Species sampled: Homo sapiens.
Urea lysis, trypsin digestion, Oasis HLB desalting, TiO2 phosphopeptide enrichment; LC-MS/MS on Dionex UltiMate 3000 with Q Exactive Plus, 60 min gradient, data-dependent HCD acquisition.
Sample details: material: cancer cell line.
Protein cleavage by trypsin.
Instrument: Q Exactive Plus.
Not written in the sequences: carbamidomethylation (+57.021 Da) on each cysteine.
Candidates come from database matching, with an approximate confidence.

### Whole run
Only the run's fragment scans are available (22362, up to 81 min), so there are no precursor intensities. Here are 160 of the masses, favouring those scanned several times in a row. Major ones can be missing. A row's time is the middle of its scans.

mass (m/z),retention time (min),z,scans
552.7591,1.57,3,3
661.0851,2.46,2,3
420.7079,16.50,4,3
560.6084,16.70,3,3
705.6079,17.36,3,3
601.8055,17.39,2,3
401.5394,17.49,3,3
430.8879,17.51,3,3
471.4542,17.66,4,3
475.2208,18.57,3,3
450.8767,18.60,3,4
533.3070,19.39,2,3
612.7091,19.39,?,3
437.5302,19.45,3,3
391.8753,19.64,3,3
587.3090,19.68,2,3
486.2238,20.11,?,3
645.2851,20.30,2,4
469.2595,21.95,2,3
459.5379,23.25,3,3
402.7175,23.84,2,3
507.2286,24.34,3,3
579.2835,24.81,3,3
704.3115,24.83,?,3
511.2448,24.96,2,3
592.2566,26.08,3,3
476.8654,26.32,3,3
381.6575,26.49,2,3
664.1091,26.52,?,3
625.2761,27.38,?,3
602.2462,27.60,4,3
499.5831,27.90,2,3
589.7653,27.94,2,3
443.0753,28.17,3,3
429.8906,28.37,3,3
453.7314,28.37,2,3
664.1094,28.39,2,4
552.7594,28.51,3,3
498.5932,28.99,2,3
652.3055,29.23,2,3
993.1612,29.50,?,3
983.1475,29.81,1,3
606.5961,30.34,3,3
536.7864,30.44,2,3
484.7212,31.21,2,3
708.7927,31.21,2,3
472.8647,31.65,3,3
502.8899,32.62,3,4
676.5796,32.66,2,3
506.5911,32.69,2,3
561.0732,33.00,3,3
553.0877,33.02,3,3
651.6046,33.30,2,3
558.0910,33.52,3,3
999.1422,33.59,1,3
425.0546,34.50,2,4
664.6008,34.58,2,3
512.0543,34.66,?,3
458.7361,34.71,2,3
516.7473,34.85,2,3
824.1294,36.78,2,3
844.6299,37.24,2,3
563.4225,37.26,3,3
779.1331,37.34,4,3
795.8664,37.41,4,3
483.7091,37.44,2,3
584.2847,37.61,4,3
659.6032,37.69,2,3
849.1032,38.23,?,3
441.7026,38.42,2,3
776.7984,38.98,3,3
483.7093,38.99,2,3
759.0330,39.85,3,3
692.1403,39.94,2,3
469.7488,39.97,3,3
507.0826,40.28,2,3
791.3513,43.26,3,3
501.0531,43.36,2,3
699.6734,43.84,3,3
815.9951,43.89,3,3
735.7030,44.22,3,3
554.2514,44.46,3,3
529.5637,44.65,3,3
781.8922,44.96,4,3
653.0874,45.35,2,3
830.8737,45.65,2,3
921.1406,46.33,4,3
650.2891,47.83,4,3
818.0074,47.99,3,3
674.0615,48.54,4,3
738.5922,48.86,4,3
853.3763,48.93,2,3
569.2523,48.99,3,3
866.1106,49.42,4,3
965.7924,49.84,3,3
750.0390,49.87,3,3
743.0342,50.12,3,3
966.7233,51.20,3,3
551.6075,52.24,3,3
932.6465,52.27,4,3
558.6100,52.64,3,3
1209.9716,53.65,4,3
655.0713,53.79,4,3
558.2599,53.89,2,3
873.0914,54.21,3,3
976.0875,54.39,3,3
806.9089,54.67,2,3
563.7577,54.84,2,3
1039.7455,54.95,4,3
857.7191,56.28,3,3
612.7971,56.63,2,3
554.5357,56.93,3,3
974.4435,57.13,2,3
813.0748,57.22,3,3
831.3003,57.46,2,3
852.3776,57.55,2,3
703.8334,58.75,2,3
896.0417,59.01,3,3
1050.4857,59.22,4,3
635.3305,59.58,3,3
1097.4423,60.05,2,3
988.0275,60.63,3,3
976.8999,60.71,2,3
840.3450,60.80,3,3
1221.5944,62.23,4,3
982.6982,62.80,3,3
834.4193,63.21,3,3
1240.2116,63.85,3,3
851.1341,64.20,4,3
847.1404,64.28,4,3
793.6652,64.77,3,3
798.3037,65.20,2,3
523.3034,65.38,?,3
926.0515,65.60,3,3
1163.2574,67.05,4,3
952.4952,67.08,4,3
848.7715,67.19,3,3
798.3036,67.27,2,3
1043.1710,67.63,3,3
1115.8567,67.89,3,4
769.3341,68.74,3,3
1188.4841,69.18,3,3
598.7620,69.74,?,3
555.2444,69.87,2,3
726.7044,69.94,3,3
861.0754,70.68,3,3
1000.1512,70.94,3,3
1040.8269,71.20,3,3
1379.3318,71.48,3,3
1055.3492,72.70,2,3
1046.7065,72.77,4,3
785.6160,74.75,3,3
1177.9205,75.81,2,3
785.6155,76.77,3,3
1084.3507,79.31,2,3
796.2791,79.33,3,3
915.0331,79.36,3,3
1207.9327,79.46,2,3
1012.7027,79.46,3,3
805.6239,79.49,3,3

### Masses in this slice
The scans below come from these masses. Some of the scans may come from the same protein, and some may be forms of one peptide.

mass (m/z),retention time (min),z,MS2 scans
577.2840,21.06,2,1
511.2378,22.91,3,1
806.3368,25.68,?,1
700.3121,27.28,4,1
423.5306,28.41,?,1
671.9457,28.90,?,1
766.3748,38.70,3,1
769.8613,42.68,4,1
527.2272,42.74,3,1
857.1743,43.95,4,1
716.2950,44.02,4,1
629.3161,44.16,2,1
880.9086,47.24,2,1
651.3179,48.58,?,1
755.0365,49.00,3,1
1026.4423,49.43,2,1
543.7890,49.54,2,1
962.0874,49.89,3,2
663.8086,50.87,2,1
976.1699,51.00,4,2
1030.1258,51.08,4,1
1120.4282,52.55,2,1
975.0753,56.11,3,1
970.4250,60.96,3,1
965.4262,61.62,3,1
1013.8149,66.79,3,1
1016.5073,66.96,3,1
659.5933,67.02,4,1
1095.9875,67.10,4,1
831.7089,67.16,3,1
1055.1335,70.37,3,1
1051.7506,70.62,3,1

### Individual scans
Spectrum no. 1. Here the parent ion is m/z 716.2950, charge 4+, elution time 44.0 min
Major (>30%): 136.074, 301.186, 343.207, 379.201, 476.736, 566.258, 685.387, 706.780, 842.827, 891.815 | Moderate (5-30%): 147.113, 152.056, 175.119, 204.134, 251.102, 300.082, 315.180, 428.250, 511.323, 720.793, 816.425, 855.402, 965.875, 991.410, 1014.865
Annotation: 147.11 (y1); 204.13 (y2); 301.19 (y3); 511.32 (y5); 685.39 (y7); 816.43 (y8); 991.41 (b9); 891.82 (b15++); 720.79 (b13-H3PO4++); 842.83 (b15-H3PO4++); 1014.87 (b17-H2O++); 136.07 (imm Y)
Peptide call: GRLDSSEMDHS(ph)ENEDYTMSSPLPGK, probability 0.75; else GRLDSS(ph)EMDHSENEDYTMSSPLPGK, probability 0.05; else GRLDS(ph)SEMDHSENEDYTMSSPLPGK, probability 0.05
The site of the modification is ambiguous.

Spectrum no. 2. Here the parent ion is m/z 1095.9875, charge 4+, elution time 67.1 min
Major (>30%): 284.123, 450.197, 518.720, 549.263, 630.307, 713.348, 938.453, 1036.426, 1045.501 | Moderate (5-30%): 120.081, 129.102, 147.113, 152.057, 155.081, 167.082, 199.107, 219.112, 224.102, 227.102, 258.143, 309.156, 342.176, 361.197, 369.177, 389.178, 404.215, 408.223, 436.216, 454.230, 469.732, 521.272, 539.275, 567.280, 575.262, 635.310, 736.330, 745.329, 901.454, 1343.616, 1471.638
Annotation: 147.11 (y1); 404.22 (y3); 630.31 (y5); 1036.43 (y8); 518.72 (y8++); 575.26 (y9++); 219.11 (b2); 901.45 (b8); 1343.62 (b13); 129.10 (y1-H2O); 258.14 (y2-H2O); 713.35 (y6-H3PO4); 938.45 (y8-H3PO4); 469.73 (y8-H3PO4++); 745.33 (y13-H3PO4++); 389.18 (b4-H2O); 155.08 (internal PG); 199.11 (internal PT); 227.10 (internal PE); 284.12 (internal PEG); 567.28 (internal PEGPSV); 120.08 (imm F)
Peptide call: FATSLPHFPGCAGPTEDELSLPEGPSVPS(ph)SSLPQT(ph)PEQEK, probability 0.40; else FATSLPHFPGCAGPTEDELSLPEGPSVPSS(ph)SLPQT(ph)PEQEK, probability 0.25; else FATSLPHFPGCAGPTEDELSLPEGPSVPSSS(ph)LPQT(ph)PEQEK, probability 0.10; else FATSLPHFPGCAGPTEDELSLPEGPS(ph)VPSSSLPQT(ph)PEQEK, probability 0.05; else anything else, probability 0.20
The site of the modification is ambiguous.

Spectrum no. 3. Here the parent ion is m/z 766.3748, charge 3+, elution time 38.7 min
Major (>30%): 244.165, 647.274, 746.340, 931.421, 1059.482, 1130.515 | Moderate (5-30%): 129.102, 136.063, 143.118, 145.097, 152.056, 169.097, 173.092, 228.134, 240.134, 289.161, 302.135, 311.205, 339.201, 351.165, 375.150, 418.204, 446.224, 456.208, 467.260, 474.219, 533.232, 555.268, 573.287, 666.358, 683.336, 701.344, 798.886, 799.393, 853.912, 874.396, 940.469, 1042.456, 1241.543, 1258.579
Annotation: 289.16 (y2); 418.20 (y3); 533.23 (y4); 647.27 (y5); 746.34 (y6); 874.40 (y7); 931.42 (y8); 1059.48 (y9); 1130.52 (y10); 1258.58 (y11); 798.89 (y15++); 173.09 (b2); 375.15 (b4); 474.22 (b5); 573.29 (b6); 701.34 (b7); 940.47 (b10); 1042.46 (y9-NH3); 1241.54 (y11-NH3); 853.91 (y16-H2O++); 456.21 (b5-H2O); 683.34 (b7-H2O); 145.10 (a2); 446.22 (a5); 169.10 (internal PA); 228.13 (internal VQ); 240.13 (internal PAA); 302.14 (internal SDV); 339.20 (internal PAAV); 467.26 (internal PAAVQ); 799.39 (y15++ isotope)
Peptide call: TASDVVQPAAVQAQGQVNDENR, probability 0.99

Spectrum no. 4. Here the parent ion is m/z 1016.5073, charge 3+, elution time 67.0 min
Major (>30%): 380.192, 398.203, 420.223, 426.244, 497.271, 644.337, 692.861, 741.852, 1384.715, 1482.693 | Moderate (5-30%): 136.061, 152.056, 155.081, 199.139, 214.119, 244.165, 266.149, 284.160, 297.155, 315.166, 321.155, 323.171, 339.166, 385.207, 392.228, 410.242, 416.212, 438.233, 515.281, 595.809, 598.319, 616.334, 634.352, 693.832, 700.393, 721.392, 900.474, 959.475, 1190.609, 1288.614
Annotation: none
Peptide call: unidentified

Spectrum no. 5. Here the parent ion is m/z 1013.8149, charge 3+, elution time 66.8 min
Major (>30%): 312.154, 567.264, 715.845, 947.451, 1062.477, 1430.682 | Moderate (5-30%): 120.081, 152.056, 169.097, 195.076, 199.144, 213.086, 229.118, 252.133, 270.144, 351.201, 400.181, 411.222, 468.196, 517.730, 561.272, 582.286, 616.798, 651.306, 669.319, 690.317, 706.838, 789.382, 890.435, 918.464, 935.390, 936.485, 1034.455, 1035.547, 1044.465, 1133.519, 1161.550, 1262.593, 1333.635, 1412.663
Annotation: 561.27 (y7); 690.32 (y8); 789.38 (y9); 890.44 (y10); 947.45 (y11); 1062.48 (y12); 1161.55 (y13); 1262.59 (y14); 1333.64 (y15); 1430.68 (y16); 715.85 (y16++); 400.18 (b4); 935.39 (b9); 1034.46 (b10); 1133.52 (b11); 1044.47 (y12-H2O); 1412.66 (y16-H2O); 706.84 (y16-H2O++); 669.32 (b7-H3PO4); 1035.55 (b11-H3PO4); 169.10 (internal PA); 199.14 (internal VV); 229.12 (internal VE); 252.13 (internal PAT-H2O); 270.14 (internal PAT); 120.08 (imm F)
Peptide call: SPSQS(ph)SLPAVVVETFPATVN(deam)GTVEGGSGAGR, probability 0.90

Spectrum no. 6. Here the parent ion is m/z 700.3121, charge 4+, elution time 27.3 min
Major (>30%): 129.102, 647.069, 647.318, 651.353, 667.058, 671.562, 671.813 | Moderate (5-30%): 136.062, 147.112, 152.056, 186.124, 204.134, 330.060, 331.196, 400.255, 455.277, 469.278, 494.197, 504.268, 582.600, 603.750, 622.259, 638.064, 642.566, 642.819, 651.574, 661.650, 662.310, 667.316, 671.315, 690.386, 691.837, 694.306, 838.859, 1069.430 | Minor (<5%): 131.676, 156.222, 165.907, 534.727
Annotation: none
Peptide call: unidentified

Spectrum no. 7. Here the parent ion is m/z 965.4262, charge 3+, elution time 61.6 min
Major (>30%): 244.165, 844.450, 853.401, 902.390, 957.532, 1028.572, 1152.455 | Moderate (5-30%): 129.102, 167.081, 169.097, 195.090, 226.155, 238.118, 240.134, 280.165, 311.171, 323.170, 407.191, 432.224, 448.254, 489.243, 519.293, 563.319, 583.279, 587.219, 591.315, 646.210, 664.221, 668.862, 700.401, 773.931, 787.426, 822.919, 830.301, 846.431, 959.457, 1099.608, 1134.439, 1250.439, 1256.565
Annotation: 244.17 (y2); 700.40 (y8); 787.43 (y9); 844.45 (y10); 957.53 (y11); 1028.57 (y12); 1099.61 (y13); 822.92 (y18++); 1250.44 (b11); 129.10 (y1-H2O); 226.16 (y2-H2O); 668.86 (y16-H3PO4++); 773.93 (y18-H3PO4++); 646.21 (b6-H3PO4); 830.30 (b8-H3PO4); 1152.46 (b11-H3PO4); 169.10 (internal PA); 240.13 (internal PAA); 311.17 (internal PAAA); 323.17 (internal PPQ)
Peptide call: TEN(deam)GT(ph)CPSPPQPLS(ph)PAAALGSGSAAAVPK, probability 0.90

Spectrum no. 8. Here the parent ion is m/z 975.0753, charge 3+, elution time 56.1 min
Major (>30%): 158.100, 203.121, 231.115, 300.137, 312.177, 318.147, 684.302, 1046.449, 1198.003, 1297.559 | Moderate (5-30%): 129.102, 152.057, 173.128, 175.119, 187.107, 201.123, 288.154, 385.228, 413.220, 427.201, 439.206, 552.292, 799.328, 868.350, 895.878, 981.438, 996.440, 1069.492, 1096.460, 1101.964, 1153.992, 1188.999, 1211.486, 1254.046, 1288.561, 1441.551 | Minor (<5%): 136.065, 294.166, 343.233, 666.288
Annotation: 175.12 (y1); 312.18 (y2); 427.20 (y3); 684.30 (y5); 799.33 (y6); 231.12 (b2); 318.15 (b3); 294.17 (y2-H2O); 666.29 (y5-H2O); 868.35 (y7-H3PO4); 981.44 (y8-H3PO4); 1096.46 (y9-H3PO4); 1211.49 (y10-H3PO4); 1441.55 (y12-H3PO4); 895.88 (y15-H3PO4++); 1046.45 (y18-H3PO4++); 1198.00 (y21-H3PO4++); 300.14 (b3-H2O); 413.22 (b4-H2O); 203.12 (a2); 173.13 (internal SI-CO); 187.11 (internal VS); 201.12 (internal SI); 288.15 (internal SIS); 439.21 (internal PFGH); 552.29 (internal PFGHL)
Peptide call: MVSISSEPFGHLVDDDDIS(ph)DQEDHR, probability 0.99

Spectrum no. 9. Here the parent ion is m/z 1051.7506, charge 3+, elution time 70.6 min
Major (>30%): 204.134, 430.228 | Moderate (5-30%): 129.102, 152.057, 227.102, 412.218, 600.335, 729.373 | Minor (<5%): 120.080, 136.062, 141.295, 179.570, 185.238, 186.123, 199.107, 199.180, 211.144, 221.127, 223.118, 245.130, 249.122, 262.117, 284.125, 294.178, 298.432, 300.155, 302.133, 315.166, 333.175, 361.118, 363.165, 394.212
Annotation: 204.13 (y2); 333.18 (y3); 430.23 (y4); 600.34 (y6); 729.37 (y7); 249.12 (b2); 363.17 (b3); 129.10 (y1-H2O); 186.12 (y2-H2O); 315.17 (y3-H2O); 412.22 (y4-H2O); 221.13 (a2); 199.11 (internal PE-CO); 211.14 (internal IP); 227.10 (internal PE); 245.13 (internal MI); 262.12 (internal FN); 284.13 (internal PEG); 300.16 (internal IEG); 361.12 (internal NDM); 120.08 (imm F)
Peptide call: TFNFLENADDS(ph)DEDEENDMIEGIPEGK, probability 0.90

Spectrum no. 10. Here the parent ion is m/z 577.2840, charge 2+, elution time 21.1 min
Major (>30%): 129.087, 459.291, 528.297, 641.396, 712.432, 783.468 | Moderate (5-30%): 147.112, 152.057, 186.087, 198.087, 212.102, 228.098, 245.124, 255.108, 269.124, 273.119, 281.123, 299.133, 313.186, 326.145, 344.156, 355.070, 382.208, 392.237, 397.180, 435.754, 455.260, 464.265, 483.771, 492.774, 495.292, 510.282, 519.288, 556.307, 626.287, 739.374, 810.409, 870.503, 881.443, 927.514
Annotation: 147.11 (y1); 459.29 (y4); 626.29 (y5); 739.37 (y6); 810.41 (y7); 881.44 (y8); 186.09 (b3); 273.12 (b4); 344.16 (b5); 641.40 (y6-H3PO4); 712.43 (y7-H3PO4); 783.47 (y8-H3PO4); 392.24 (y8-H3PO4++); 870.50 (y9-H3PO4); 435.75 (y9-H3PO4++); 927.51 (y10-H3PO4); 464.27 (y10-H3PO4++); 492.77 (y11-H3PO4++); 255.11 (b4-H2O); 326.15 (b5-H2O); 397.18 (b6-H2O); 245.12 (a4); 528.30 (prec-H3PO4++); 313.19 (internal PSK)
Peptide call: AGGSAALS(ph)PSKK, probability 0.99

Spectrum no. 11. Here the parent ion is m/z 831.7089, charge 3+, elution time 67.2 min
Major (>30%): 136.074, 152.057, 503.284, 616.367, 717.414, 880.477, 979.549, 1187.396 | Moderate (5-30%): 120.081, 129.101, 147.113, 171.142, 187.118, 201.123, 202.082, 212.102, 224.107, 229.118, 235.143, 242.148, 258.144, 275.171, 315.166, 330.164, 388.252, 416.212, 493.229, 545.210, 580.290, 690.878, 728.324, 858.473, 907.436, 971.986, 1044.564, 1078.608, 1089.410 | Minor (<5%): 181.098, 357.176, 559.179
Annotation: 147.11 (y1); 275.17 (y2); 388.25 (y3); 503.28 (y4); 616.37 (y5); 717.41 (y6); 880.48 (y7); 979.55 (y8); 1078.61 (y9); 202.08 (b2); 315.17 (b3); 416.21 (b4); 1187.40 (b10); 129.10 (y1-H2O); 258.14 (y2-NH3); 728.32 (b7-H3PO4); 1089.41 (b10-H3PO4); 201.12 (internal SI); 229.12 (internal VE); 242.15 (internal IQ); 330.16 (internal ITD); 357.18 (internal DIQ); 493.23 (internal YTID); 136.07 (imm Y)
Peptide call: NSITDS(ph)QMDDVEVVYTIDIQK, probability 0.95

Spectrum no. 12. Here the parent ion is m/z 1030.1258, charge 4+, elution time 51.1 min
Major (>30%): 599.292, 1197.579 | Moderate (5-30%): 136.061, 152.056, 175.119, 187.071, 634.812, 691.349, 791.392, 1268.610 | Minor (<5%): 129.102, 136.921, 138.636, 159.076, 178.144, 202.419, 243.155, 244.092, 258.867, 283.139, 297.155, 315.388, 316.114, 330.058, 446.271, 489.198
Annotation: 175.12 (y1); 446.27 (y4); 1197.58 (y11); 599.29 (y11++); 1268.61 (y12); 634.81 (y12++); 691.35 (y13++); 791.39 (y15++); 187.07 (b2); 316.11 (b3); 159.08 (a2); 244.09 (internal EN); 283.14 (internal APN)
Peptide call: GEEDS(ph)ENES(ph)THS(ph)GNNAVS(ph)ENEAELAPNASNHMAVTR, probability 0.20; else GEEDS(ph)ENEST(ph)HS(ph)GNNAVS(ph)ENEAELAPNASNHMAVTR, probability 0.10; else GEEDS(ph)ENES(ph)T(ph)HSGNNAVS(ph)ENEAELAPNASNHMAVTR, probability 0.10; else GEEDSENES(ph)T(ph)HS(ph)GNNAVS(ph)ENEAELAPNASNHMAVTR, probability 0.10; else anything else, probability 0.50
The site of the modification is ambiguous.

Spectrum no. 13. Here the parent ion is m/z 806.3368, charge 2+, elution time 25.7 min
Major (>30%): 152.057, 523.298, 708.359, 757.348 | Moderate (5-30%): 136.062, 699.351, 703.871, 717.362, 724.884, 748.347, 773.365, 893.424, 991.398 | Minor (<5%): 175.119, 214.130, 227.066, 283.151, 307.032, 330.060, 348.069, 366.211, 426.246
Annotation: 175.12 (y1); 426.25 (y4); 523.30 (y5); 214.13 (b2); 283.15 (b3-H3PO4); 991.40 (b11-H3PO4); 757.35 (prec-H3PO4++)
Peptide call: RGS(ph)SAAASPGS(ph)PPPGR, probability 0.35; else RGSSAAAS(ph)PGS(ph)PPPGR, probability 0.30; else RGSS(ph)AAASPGS(ph)PPPGR, probability 0.15; else RGS(ph)SAAAS(ph)PGSPPPGR, probability 0.05; else anything else, probability 0.15
The site of the modification is ambiguous.

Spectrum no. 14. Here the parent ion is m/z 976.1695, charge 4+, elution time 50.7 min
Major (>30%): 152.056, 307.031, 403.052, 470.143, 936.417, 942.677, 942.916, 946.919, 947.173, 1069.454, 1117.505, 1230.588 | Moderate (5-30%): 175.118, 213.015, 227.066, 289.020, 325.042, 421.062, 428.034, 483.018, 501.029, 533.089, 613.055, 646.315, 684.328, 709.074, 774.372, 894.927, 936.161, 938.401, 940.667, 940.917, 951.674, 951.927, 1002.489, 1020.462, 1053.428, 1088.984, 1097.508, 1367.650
Annotation: 175.12 (y1); 646.32 (y5); 774.37 (y6); 1002.49 (y8); 1117.51 (y9); 1230.59 (y10); 1367.65 (y11); 684.33 (y11++); 938.40 (b9); 1053.43 (b10); 951.67 (prec-H3PO4++++); 951.93 (prec-H3PO4++++ isotope)
Peptide call: ELNSNHDGADETS(ph)EKEQQEAIEHIDEVQNEIDR, probability 0.55; else ELNSNHDGADET(ph)SEKEQQEAIEHIDEVQNEIDR, probability 0.25; else ELNS(ph)NHDGADETSEKEQQEAIEHIDEVQNEIDR, probability 0.05
The site of the modification is ambiguous.

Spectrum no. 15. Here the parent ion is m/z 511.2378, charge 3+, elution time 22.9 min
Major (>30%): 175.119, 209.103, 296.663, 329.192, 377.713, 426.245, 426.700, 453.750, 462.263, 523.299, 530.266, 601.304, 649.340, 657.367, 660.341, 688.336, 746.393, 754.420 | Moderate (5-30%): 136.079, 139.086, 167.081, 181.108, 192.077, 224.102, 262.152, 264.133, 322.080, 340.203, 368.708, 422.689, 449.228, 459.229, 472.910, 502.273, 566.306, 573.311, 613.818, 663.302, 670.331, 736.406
Annotation: 175.12 (y1); 329.19 (y3); 426.25 (y4); 523.30 (y5); 262.15 (y5++); 422.69 (y8++); 459.23 (b5); 530.27 (b6); 601.30 (b7); 688.34 (b8); 296.66 (y6-H3PO4++); 649.34 (y7-H3PO4); 746.39 (y8-H3PO4); 670.33 (b8-H2O); 502.27 (a6); 573.31 (a7); 660.34 (a8); 322.08 (internal PGS(ph))
Peptide call: RGSSAAASPGS(ph)PPPGR, probability 0.99

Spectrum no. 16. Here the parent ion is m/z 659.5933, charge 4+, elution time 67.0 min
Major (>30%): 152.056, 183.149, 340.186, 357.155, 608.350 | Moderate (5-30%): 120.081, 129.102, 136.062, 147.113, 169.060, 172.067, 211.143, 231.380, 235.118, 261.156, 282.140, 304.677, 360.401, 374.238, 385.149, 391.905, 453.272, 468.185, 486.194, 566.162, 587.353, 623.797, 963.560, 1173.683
Annotation: 147.11 (y1); 261.16 (y2); 374.24 (y3); 608.35 (y5); 304.68 (y5++); 963.56 (y8); 1173.68 (y10); 587.35 (y10++); 391.91 (y10+++); 169.06 (b2); 129.10 (y1-H2O); 385.15 (b4-H3PO4); 486.19 (b5-H3PO4); 566.16 (b5-H2O); 183.15 (internal IP-CO); 211.14 (internal IP); 235.12 (internal PH); 340.19 (internal PIE); 453.27 (internal IPIE); 120.08 (imm F)
Peptide call: (pyro)-QGS(ph)FTIEKPSPNIPIELIPHINK, probability 0.45; else (pyro)-QGSFTIEKPS(ph)PNIPIELIPHINK, probability 0.35; else (pyro)-QGSFT(ph)IEKPSPNIPIELIPHINK, probability 0.05
The site of the modification is ambiguous.

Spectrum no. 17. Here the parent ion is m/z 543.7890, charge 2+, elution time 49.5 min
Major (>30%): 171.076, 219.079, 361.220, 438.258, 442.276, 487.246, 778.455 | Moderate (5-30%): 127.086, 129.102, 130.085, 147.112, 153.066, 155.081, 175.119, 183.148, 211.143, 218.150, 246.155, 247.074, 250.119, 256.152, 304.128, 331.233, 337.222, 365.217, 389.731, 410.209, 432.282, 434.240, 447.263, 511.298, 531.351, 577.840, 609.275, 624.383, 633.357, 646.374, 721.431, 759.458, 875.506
Annotation: 175.12 (y1); 246.16 (y2); 442.28 (y4); 609.28 (y5); 410.21 (y7++); 487.25 (y9++); 211.14 (b2); 365.22 (b4); 511.30 (y5-H3PO4); 256.15 (y5-H3PO4++); 624.38 (y6-H3PO4); 721.43 (y7-H3PO4); 361.22 (y7-H3PO4++); 778.46 (y8-H3PO4); 389.73 (y8-H3PO4++); 875.51 (y9-H3PO4); 438.26 (y9-H3PO4++); 183.15 (a2); 337.22 (a4); 127.09 (internal PG-CO); 155.08 (internal PG)
Peptide call: IPGPLS(ph)PVAR, probability 0.99

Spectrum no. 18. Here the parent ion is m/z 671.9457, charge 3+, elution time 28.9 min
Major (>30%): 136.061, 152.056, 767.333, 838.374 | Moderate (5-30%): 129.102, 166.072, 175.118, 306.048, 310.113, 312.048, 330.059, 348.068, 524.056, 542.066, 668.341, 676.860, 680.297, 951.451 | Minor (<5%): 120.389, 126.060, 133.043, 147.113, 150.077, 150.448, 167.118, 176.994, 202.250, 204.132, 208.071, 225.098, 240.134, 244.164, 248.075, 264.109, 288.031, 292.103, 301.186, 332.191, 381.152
Annotation: 147.11 (y1); 332.19 (y3); 680.30 (y6); 767.33 (y7); 838.37 (y8); 951.45 (y9); 310.11 (b3); 381.15 (b4); 129.10 (y1-H2O); 292.10 (b3-H2O); 133.04 (imm C(cam))
Peptide call: DGHAT(ph)DEEKLASTSCGQK, probability 0.90

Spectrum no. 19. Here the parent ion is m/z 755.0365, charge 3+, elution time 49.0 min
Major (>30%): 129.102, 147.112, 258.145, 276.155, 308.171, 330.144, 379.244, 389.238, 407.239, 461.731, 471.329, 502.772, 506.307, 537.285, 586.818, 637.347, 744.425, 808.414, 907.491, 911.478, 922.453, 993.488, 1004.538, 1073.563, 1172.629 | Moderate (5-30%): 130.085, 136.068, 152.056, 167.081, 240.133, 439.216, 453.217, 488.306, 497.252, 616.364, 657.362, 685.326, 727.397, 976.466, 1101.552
Annotation: 147.11 (y1); 276.16 (y2); 389.24 (y3); 488.31 (y4); 616.36 (y5); 744.43 (y6); 907.49 (y7); 1004.54 (y8); 502.77 (y8++); 308.17 (b3); 407.24 (b4); 506.31 (b5); 637.35 (b6); 808.41 (b8); 922.45 (b9); 461.73 (b9++); 993.49 (b10); 497.25 (b10++); 129.10 (y1-H2O); 130.09 (y1-NH3); 258.15 (y2-H2O); 727.40 (y6-NH3); 1073.56 (y9-H3PO4); 537.29 (y9-H3PO4++); 1172.63 (y10-H3PO4); 586.82 (y10-H3PO4++); 453.22 (b9-NH3++); 976.47 (b10-NH3); 379.24 (a4)
Peptide call: LGHVVMGNNAVS(ph)PYQQVIEK, probability 0.99

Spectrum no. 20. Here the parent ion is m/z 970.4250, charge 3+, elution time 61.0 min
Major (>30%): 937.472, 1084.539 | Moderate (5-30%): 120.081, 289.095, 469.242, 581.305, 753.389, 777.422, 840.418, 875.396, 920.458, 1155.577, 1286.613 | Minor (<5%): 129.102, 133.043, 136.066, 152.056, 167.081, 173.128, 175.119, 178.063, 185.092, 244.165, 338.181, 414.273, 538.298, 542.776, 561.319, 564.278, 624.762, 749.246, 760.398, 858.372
Annotation: 175.12 (y1); 338.18 (y2); 538.30 (y4); 753.39 (y6); 840.42 (y7); 937.47 (y8); 469.24 (y8++); 1084.54 (y9); 542.78 (y9++); 1155.58 (y10); 1286.61 (y11); 875.40 (b8); 581.31 (b6-H3PO4); 777.42 (b8-H3PO4); 858.37 (b8-NH3); 167.08 (internal PS-H2O); 185.09 (internal PS); 289.10 (internal CQ); 120.08 (imm F); 133.04 (imm C(cam))
Peptide call: IGLNNS(ph)PVN(deam)GNSSCQMAFPSSQSLYR, probability 0.65; else IGLNNS(ph)PVNGN(deam)SSCQMAFPSSQSLYR, probability 0.20; else anything else, probability 0.15

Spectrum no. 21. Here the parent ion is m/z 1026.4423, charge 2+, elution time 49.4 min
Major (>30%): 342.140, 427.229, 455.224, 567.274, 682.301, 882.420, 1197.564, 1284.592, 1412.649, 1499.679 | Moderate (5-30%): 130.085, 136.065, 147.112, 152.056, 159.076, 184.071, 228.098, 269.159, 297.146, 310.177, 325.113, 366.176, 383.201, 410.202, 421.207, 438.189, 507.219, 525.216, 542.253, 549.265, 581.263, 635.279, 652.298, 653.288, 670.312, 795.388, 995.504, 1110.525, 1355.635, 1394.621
Annotation: 147.11 (y1); 310.18 (y2); 567.27 (y4); 682.30 (y5); 795.39 (y6); 882.42 (y7); 995.50 (y8); 1110.53 (y9); 1197.56 (y10); 1284.59 (y11); 1355.64 (y12); 1412.65 (y13); 1499.68 (y14); 159.08 (b2); 130.09 (y1-NH3); 421.21 (y3-NH3); 549.27 (y4-H2O); 1394.62 (y13-H2O); 228.10 (b3-H3PO4); 342.14 (b4-H3PO4); 455.22 (b5-H3PO4); 542.25 (b6-H3PO4); 670.31 (b8-H3PO4)
Peptide call: TGS(ph)NISGASSDISLDEQYK, probability 0.95

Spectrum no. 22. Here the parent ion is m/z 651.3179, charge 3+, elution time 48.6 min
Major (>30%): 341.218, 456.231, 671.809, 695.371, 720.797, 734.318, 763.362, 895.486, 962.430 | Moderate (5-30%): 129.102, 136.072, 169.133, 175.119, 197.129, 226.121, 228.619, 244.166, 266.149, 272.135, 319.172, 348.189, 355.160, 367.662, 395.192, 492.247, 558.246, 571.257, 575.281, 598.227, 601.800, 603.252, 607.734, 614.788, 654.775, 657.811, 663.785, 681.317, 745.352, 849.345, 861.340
Annotation: 244.17 (y2); 341.22 (y3); 695.37 (y6); 348.19 (y6++); 895.49 (y8); 861.34 (b8); 129.10 (y1-H2O); 763.36 (b8-H3PO4); 266.15 (internal PPA); 355.16 (internal PQE); 395.19 (internal PPAE); 492.25 (internal PPPAE)
Peptide call: S(ph)TTPPPAEPVSLPQEPPK, probability 0.40; else STT(ph)PPPAEPVSLPQEPPK, probability 0.35; else ST(ph)TPPPAEPVSLPQEPPK, probability 0.10
The site of the modification is ambiguous.

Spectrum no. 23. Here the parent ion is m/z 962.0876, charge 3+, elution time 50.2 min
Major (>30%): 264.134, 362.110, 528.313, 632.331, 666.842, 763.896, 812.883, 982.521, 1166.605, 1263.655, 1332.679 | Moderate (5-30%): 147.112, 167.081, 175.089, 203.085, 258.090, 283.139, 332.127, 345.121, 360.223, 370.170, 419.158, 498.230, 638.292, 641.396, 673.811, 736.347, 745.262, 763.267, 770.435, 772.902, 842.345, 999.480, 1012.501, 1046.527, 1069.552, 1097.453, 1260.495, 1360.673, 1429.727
Annotation: 147.11 (y1); 360.22 (y3); 528.31 (y5); 641.40 (y6); 770.44 (y7); 982.52 (y9); 1069.55 (y10); 1166.61 (y11); 1263.66 (y12); 632.33 (y12++); 812.88 (y15++); 203.09 (b2); 332.13 (b3); 419.16 (b4); 763.27 (b7); 1260.50 (b12); 1332.68 (y13-H3PO4); 666.84 (y13-H3PO4++); 1429.73 (y14-H3PO4); 763.90 (y15-H3PO4++); 1012.50 (y20-H3PO4++); 745.26 (b7-H2O); 175.09 (a2); 258.09 (internal PC); 283.14 (internal PAN); 345.12 (internal SPC); 362.11 (internal PPS(ph)); 370.17 (internal PSGQ); 498.23 (internal PSGQQ)
Peptide call: MAESPCSPSGQQPPS(ph)PPSPDELPANVK, probability 0.99

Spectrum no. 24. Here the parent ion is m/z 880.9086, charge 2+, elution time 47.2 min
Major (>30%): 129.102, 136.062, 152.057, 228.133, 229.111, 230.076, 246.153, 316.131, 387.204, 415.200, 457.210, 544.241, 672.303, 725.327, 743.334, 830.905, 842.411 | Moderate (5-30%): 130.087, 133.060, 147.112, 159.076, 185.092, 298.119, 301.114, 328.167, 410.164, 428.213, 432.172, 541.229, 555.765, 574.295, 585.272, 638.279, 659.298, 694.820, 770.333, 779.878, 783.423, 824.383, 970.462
Annotation: 133.06 (y1); 185.09 (b2); 316.13 (b3); 415.20 (b4); 544.24 (b5); 672.30 (b6); 743.33 (b7); 842.41 (b8); 970.46 (b9); 228.13 (y2-H2O); 298.12 (b3-H2O); 725.33 (b7-H2O); 387.20 (a4); 159.08 (internal TG); 230.08 (internal DN); 301.11 (internal ADN); 328.17 (internal PMV); 428.21 (internal VEQA); 457.21 (internal PMVE); 585.27 (internal PMVEQ)
Peptide call: SPMVEQAVQTGSADNLN, probability 0.99

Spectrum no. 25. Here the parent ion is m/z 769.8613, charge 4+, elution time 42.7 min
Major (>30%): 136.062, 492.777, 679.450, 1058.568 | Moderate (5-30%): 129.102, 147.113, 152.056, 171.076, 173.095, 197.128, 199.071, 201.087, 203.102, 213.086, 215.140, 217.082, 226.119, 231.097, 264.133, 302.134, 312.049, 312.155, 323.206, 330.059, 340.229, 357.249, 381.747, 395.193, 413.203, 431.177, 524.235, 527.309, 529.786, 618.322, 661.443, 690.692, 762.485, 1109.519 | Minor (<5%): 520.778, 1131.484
Annotation: 147.11 (y1); 357.25 (y3); 679.45 (y6); 340.23 (y6++); 1058.57 (y9); 529.79 (y9++); 1109.52 (y20++); 217.08 (b2); 129.10 (y1-H2O); 762.49 (y7-H3PO4); 381.75 (y7-H3PO4++); 520.78 (y9-H2O++); 199.07 (b2-H2O); 312.16 (b3-H2O); 413.20 (b4-H2O); 302.13 (internal TEA); 323.21 (internal PPK); 431.18 (internal TEAE)
Peptide call: ESLTEAEVATEKEGEDGDQPTT(ph)PPKPLK, probability 0.90

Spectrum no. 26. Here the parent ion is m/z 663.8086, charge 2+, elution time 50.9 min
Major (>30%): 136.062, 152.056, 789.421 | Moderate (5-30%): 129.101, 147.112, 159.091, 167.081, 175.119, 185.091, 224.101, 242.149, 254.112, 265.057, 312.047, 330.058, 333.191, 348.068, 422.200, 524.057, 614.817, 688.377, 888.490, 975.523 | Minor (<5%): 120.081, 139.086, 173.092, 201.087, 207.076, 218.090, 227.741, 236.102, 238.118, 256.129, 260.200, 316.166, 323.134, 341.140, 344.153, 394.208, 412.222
Annotation: 147.11 (y1); 333.19 (y2); 688.38 (y6); 789.42 (y7); 888.49 (y8); 975.52 (y9); 265.06 (b2); 129.10 (y1-H2O); 316.17 (y2-NH3); 167.08 (b2-H3PO4); 254.11 (b3-H3PO4); 341.14 (b4-H3PO4); 614.82 (prec-H3PO4++); 185.09 (internal PS); 344.15 (internal TGNA); 159.09 (imm W)
Peptide call: S(ph)PSSVTGNALWK, probability 0.95

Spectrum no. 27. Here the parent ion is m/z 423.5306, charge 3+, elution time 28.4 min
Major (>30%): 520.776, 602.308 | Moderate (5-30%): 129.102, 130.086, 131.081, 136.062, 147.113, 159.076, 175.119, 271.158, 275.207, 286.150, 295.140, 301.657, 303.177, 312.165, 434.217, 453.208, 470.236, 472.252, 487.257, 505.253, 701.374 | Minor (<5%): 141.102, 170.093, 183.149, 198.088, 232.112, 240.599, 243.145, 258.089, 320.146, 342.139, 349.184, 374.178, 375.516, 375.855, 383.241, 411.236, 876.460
Annotation: 175.12 (y1); 303.18 (y2); 434.22 (y3); 505.25 (y4); 602.31 (y5); 301.66 (y5++); 701.37 (y6); 159.08 (b2); 286.15 (y2-NH3); 342.14 (b4-H3PO4); 470.24 (b5-H3PO4); 131.08 (a2); 243.15 (internal NK)
Peptide call: SAS(ph)NKVPAMQR, probability 0.85; else S(ph)ASNKVPAMQR, probability 0.10
The site of the modification is ambiguous.

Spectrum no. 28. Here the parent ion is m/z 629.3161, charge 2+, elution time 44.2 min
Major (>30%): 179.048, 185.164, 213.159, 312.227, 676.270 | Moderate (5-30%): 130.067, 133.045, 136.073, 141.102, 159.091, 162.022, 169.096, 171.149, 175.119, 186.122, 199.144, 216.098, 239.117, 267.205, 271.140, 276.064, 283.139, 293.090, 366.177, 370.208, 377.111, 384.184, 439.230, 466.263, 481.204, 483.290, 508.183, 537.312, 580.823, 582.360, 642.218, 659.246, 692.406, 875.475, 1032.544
Annotation: 179.05 (y1); 293.09 (y2); 508.18 (y4); 676.27 (y6); 213.16 (b2); 312.23 (b3); 582.36 (b6); 276.06 (y2-NH3); 377.11 (y3-NH3); 659.25 (y6-NH3); 185.16 (a2); 141.10 (internal PA-CO); 169.10 (internal PA); 171.15 (internal VV-CO); 199.14 (internal VV); 216.10 (internal NT); 271.14 (internal VGN); 283.14 (internal NPA); 370.21 (internal VVGN); 384.18 (internal PANT)
Peptide call: VIVVGNPANTNC, probability 0.99

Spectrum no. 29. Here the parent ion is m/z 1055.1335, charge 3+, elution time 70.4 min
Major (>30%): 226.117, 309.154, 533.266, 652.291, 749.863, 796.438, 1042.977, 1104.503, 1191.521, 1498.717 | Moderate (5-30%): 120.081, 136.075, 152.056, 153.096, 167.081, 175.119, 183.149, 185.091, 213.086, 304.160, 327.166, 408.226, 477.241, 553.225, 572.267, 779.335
Annotation: 175.12 (y1); 304.16 (y2); 533.27 (y4); 779.34 (y6); 1104.50 (y9); 1191.52 (y10); 1498.72 (y13); 749.86 (y13++); 1042.98 (y19-H3PO4++); 553.23 (b5-H2O); 652.29 (b6-H2O); 167.08 (internal PS-H2O); 185.09 (internal PS); 213.09 (internal PD); 226.12 (internal PQ); 309.15 (internal PQT-H2O); 327.17 (internal PQT); 120.08 (imm F)
Peptide call: DEPQTVPDVPSFGES(ph)PPLSPIDMDTQER, probability 0.60; else DEPQTVPDVPS(ph)FGESPPLSPIDMDTQER, probability 0.25; else DEPQT(ph)VPDVPSFGESPPLSPIDMDTQER, probability 0.05
The site of the modification is ambiguous.

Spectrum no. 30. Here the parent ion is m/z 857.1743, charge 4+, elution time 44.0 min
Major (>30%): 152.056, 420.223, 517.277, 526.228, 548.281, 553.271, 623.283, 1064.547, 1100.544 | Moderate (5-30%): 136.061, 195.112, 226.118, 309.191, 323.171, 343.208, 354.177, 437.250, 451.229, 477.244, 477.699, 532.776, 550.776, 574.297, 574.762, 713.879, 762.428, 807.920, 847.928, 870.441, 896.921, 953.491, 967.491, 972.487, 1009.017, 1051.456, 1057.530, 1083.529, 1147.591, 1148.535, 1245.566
Annotation: none
Peptide call: no reliable match

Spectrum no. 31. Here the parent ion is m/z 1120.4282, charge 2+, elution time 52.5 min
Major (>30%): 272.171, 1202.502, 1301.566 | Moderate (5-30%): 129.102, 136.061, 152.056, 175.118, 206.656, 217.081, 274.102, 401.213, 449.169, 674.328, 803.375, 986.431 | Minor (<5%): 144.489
Annotation: 175.12 (y1); 272.17 (y2); 401.21 (y3); 674.33 (y5); 986.43 (y8-H3PO4); 1202.50 (y10-H3PO4); 1301.57 (y11-H3PO4); 217.08 (internal DT); 274.10 (internal GDT)
Peptide call: GMGDTYSEVSENS(ph)ESWEPR, probability 0.80; else GMGDTYSEVS(ph)ENSESWEPR, probability 0.05
The site of the modification is ambiguous.

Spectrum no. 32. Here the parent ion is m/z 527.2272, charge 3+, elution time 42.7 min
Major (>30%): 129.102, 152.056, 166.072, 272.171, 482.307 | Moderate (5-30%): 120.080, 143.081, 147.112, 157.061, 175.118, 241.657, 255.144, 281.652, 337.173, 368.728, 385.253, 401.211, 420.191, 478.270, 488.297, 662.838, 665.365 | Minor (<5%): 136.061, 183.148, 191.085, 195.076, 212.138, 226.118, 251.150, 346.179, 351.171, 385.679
Annotation: 175.12 (y1); 272.17 (y2); 385.25 (y3); 482.31 (y4); 241.66 (y4++); 255.14 (y2-NH3); 665.37 (y6-H3PO4); 157.06 (b2-H3PO4); 226.12 (internal PQ)
Peptide call: SS(ph)PQHSLS(ph)NPLPR, probability 0.70; else S(ph)SPQHSLS(ph)NPLPR, probability 0.20; else anything else, probability 0.10
The site of the modification is ambiguous.

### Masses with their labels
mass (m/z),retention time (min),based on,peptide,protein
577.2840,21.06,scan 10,AGGSAALS(ph)PSKK,H1-10
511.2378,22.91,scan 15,RGSSAAASPGS(ph)PPPGR,STK32C
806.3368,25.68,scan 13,RGS(ph)SAAASPGS(ph)PPPGR (site uncertain),STK32C
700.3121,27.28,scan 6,unknown,-
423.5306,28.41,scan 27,SAS(ph)NKVPAMQR (site uncertain),ZFPM2
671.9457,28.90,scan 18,DGHAT(ph)DEEKLASTSCGQK,TACC1
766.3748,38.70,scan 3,TASDVVQPAAVQAQGQVNDENR,LSM14B (or a close relative)
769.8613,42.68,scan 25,ESLTEAEVATEKEGEDGDQPTT(ph)PPKPLK,LIG1
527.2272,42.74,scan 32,SS(ph)PQHSLS(ph)NPLPR (site uncertain),TLK2
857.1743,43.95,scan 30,unknown,-
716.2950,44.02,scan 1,GRLDSSEMDHS(ph)ENEDYTMSSPLPGK (site uncertain),PDS5B
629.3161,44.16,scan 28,VIVVGNPANTNC,MDH1
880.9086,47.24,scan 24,SPMVEQAVQTGSADNLN,LSM14B (or a close relative)
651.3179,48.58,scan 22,S(ph)TTPPPAEPVSLPQEPPK (site uncertain),G3BP2
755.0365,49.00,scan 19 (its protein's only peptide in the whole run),LGHVVMGNNAVS(ph)PYQQVIEK,EIF3E (rests on one peptide)
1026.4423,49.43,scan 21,TGS(ph)NISGASSDISLDEQYK,OSBP
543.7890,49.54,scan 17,IPGPLS(ph)PVAR,PRRC2A
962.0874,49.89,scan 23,MAESPCSPSGQQPPS(ph)PPSPDELPANVK,SCRIB
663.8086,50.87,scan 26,S(ph)PSSVTGNALWK,TERF2IP
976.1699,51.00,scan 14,ELNSNHDGADETS(ph)EKEQQEAIEHIDEVQNEIDR (site uncertain),a variant or close relative of SET
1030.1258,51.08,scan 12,GEEDS(ph)ENES(ph)THS(ph)GNNAVS(ph)ENEAELAPNASNHMAVTR (only a guess),"RREB1, if the peptide is right"
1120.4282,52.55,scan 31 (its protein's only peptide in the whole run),GMGDTYSEVSENS(ph)ESWEPR (site uncertain),ZHX3 (rests on one peptide)
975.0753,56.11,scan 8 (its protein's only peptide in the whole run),MVSISSEPFGHLVDDDDIS(ph)DQEDHR,EIPR1 (rests on one peptide)
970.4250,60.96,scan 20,IGLNNS(ph)PVN(deam)GNSSCQMAFPSSQSLYR (uncertain),FOXC1
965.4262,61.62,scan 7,TEN(deam)GT(ph)CPSPPQPLS(ph)PAAALGSGSAAAVPK,FOXC1
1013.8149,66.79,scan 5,SPSQS(ph)SLPAVVVETFPATVN(deam)GTVEGGSGAGR,a variant or close relative of BIN1
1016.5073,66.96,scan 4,unknown,-
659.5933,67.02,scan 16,(pyro)-QGS(ph)FTIEKPSPNIPIELIPHINK (site uncertain),CEP170
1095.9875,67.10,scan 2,FATSLPHFPGCAGPTEDELSLPEGPSVPS(ph)SSLPQT(ph)PEQEK (site uncertain),WDR62
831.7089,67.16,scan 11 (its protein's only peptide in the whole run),NSITDS(ph)QMDDVEVVYTIDIQK,ABRAXAS1 (rests on one peptide)
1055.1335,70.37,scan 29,DEPQTVPDVPSFGES(ph)PPLSPIDMDTQER (site uncertain),JUND
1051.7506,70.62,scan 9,TFNFLENADDS(ph)DEDEENDMIEGIPEGK,STRN3

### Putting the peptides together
- Scans 3 and 24: 2 peptides of Isoform 3 of Protein LSM14 homolog B (LSM14B, Q9BX40-3). These scans cover residues 110-126 and 152-173 of its 239 residues. Each could also come from a close relative.
- Scans 7 and 20: 2 peptides of Forkhead box protein C1 (FOXC1, Q12948). These scans cover residues 228-256 and 516-541 of its 553 residues.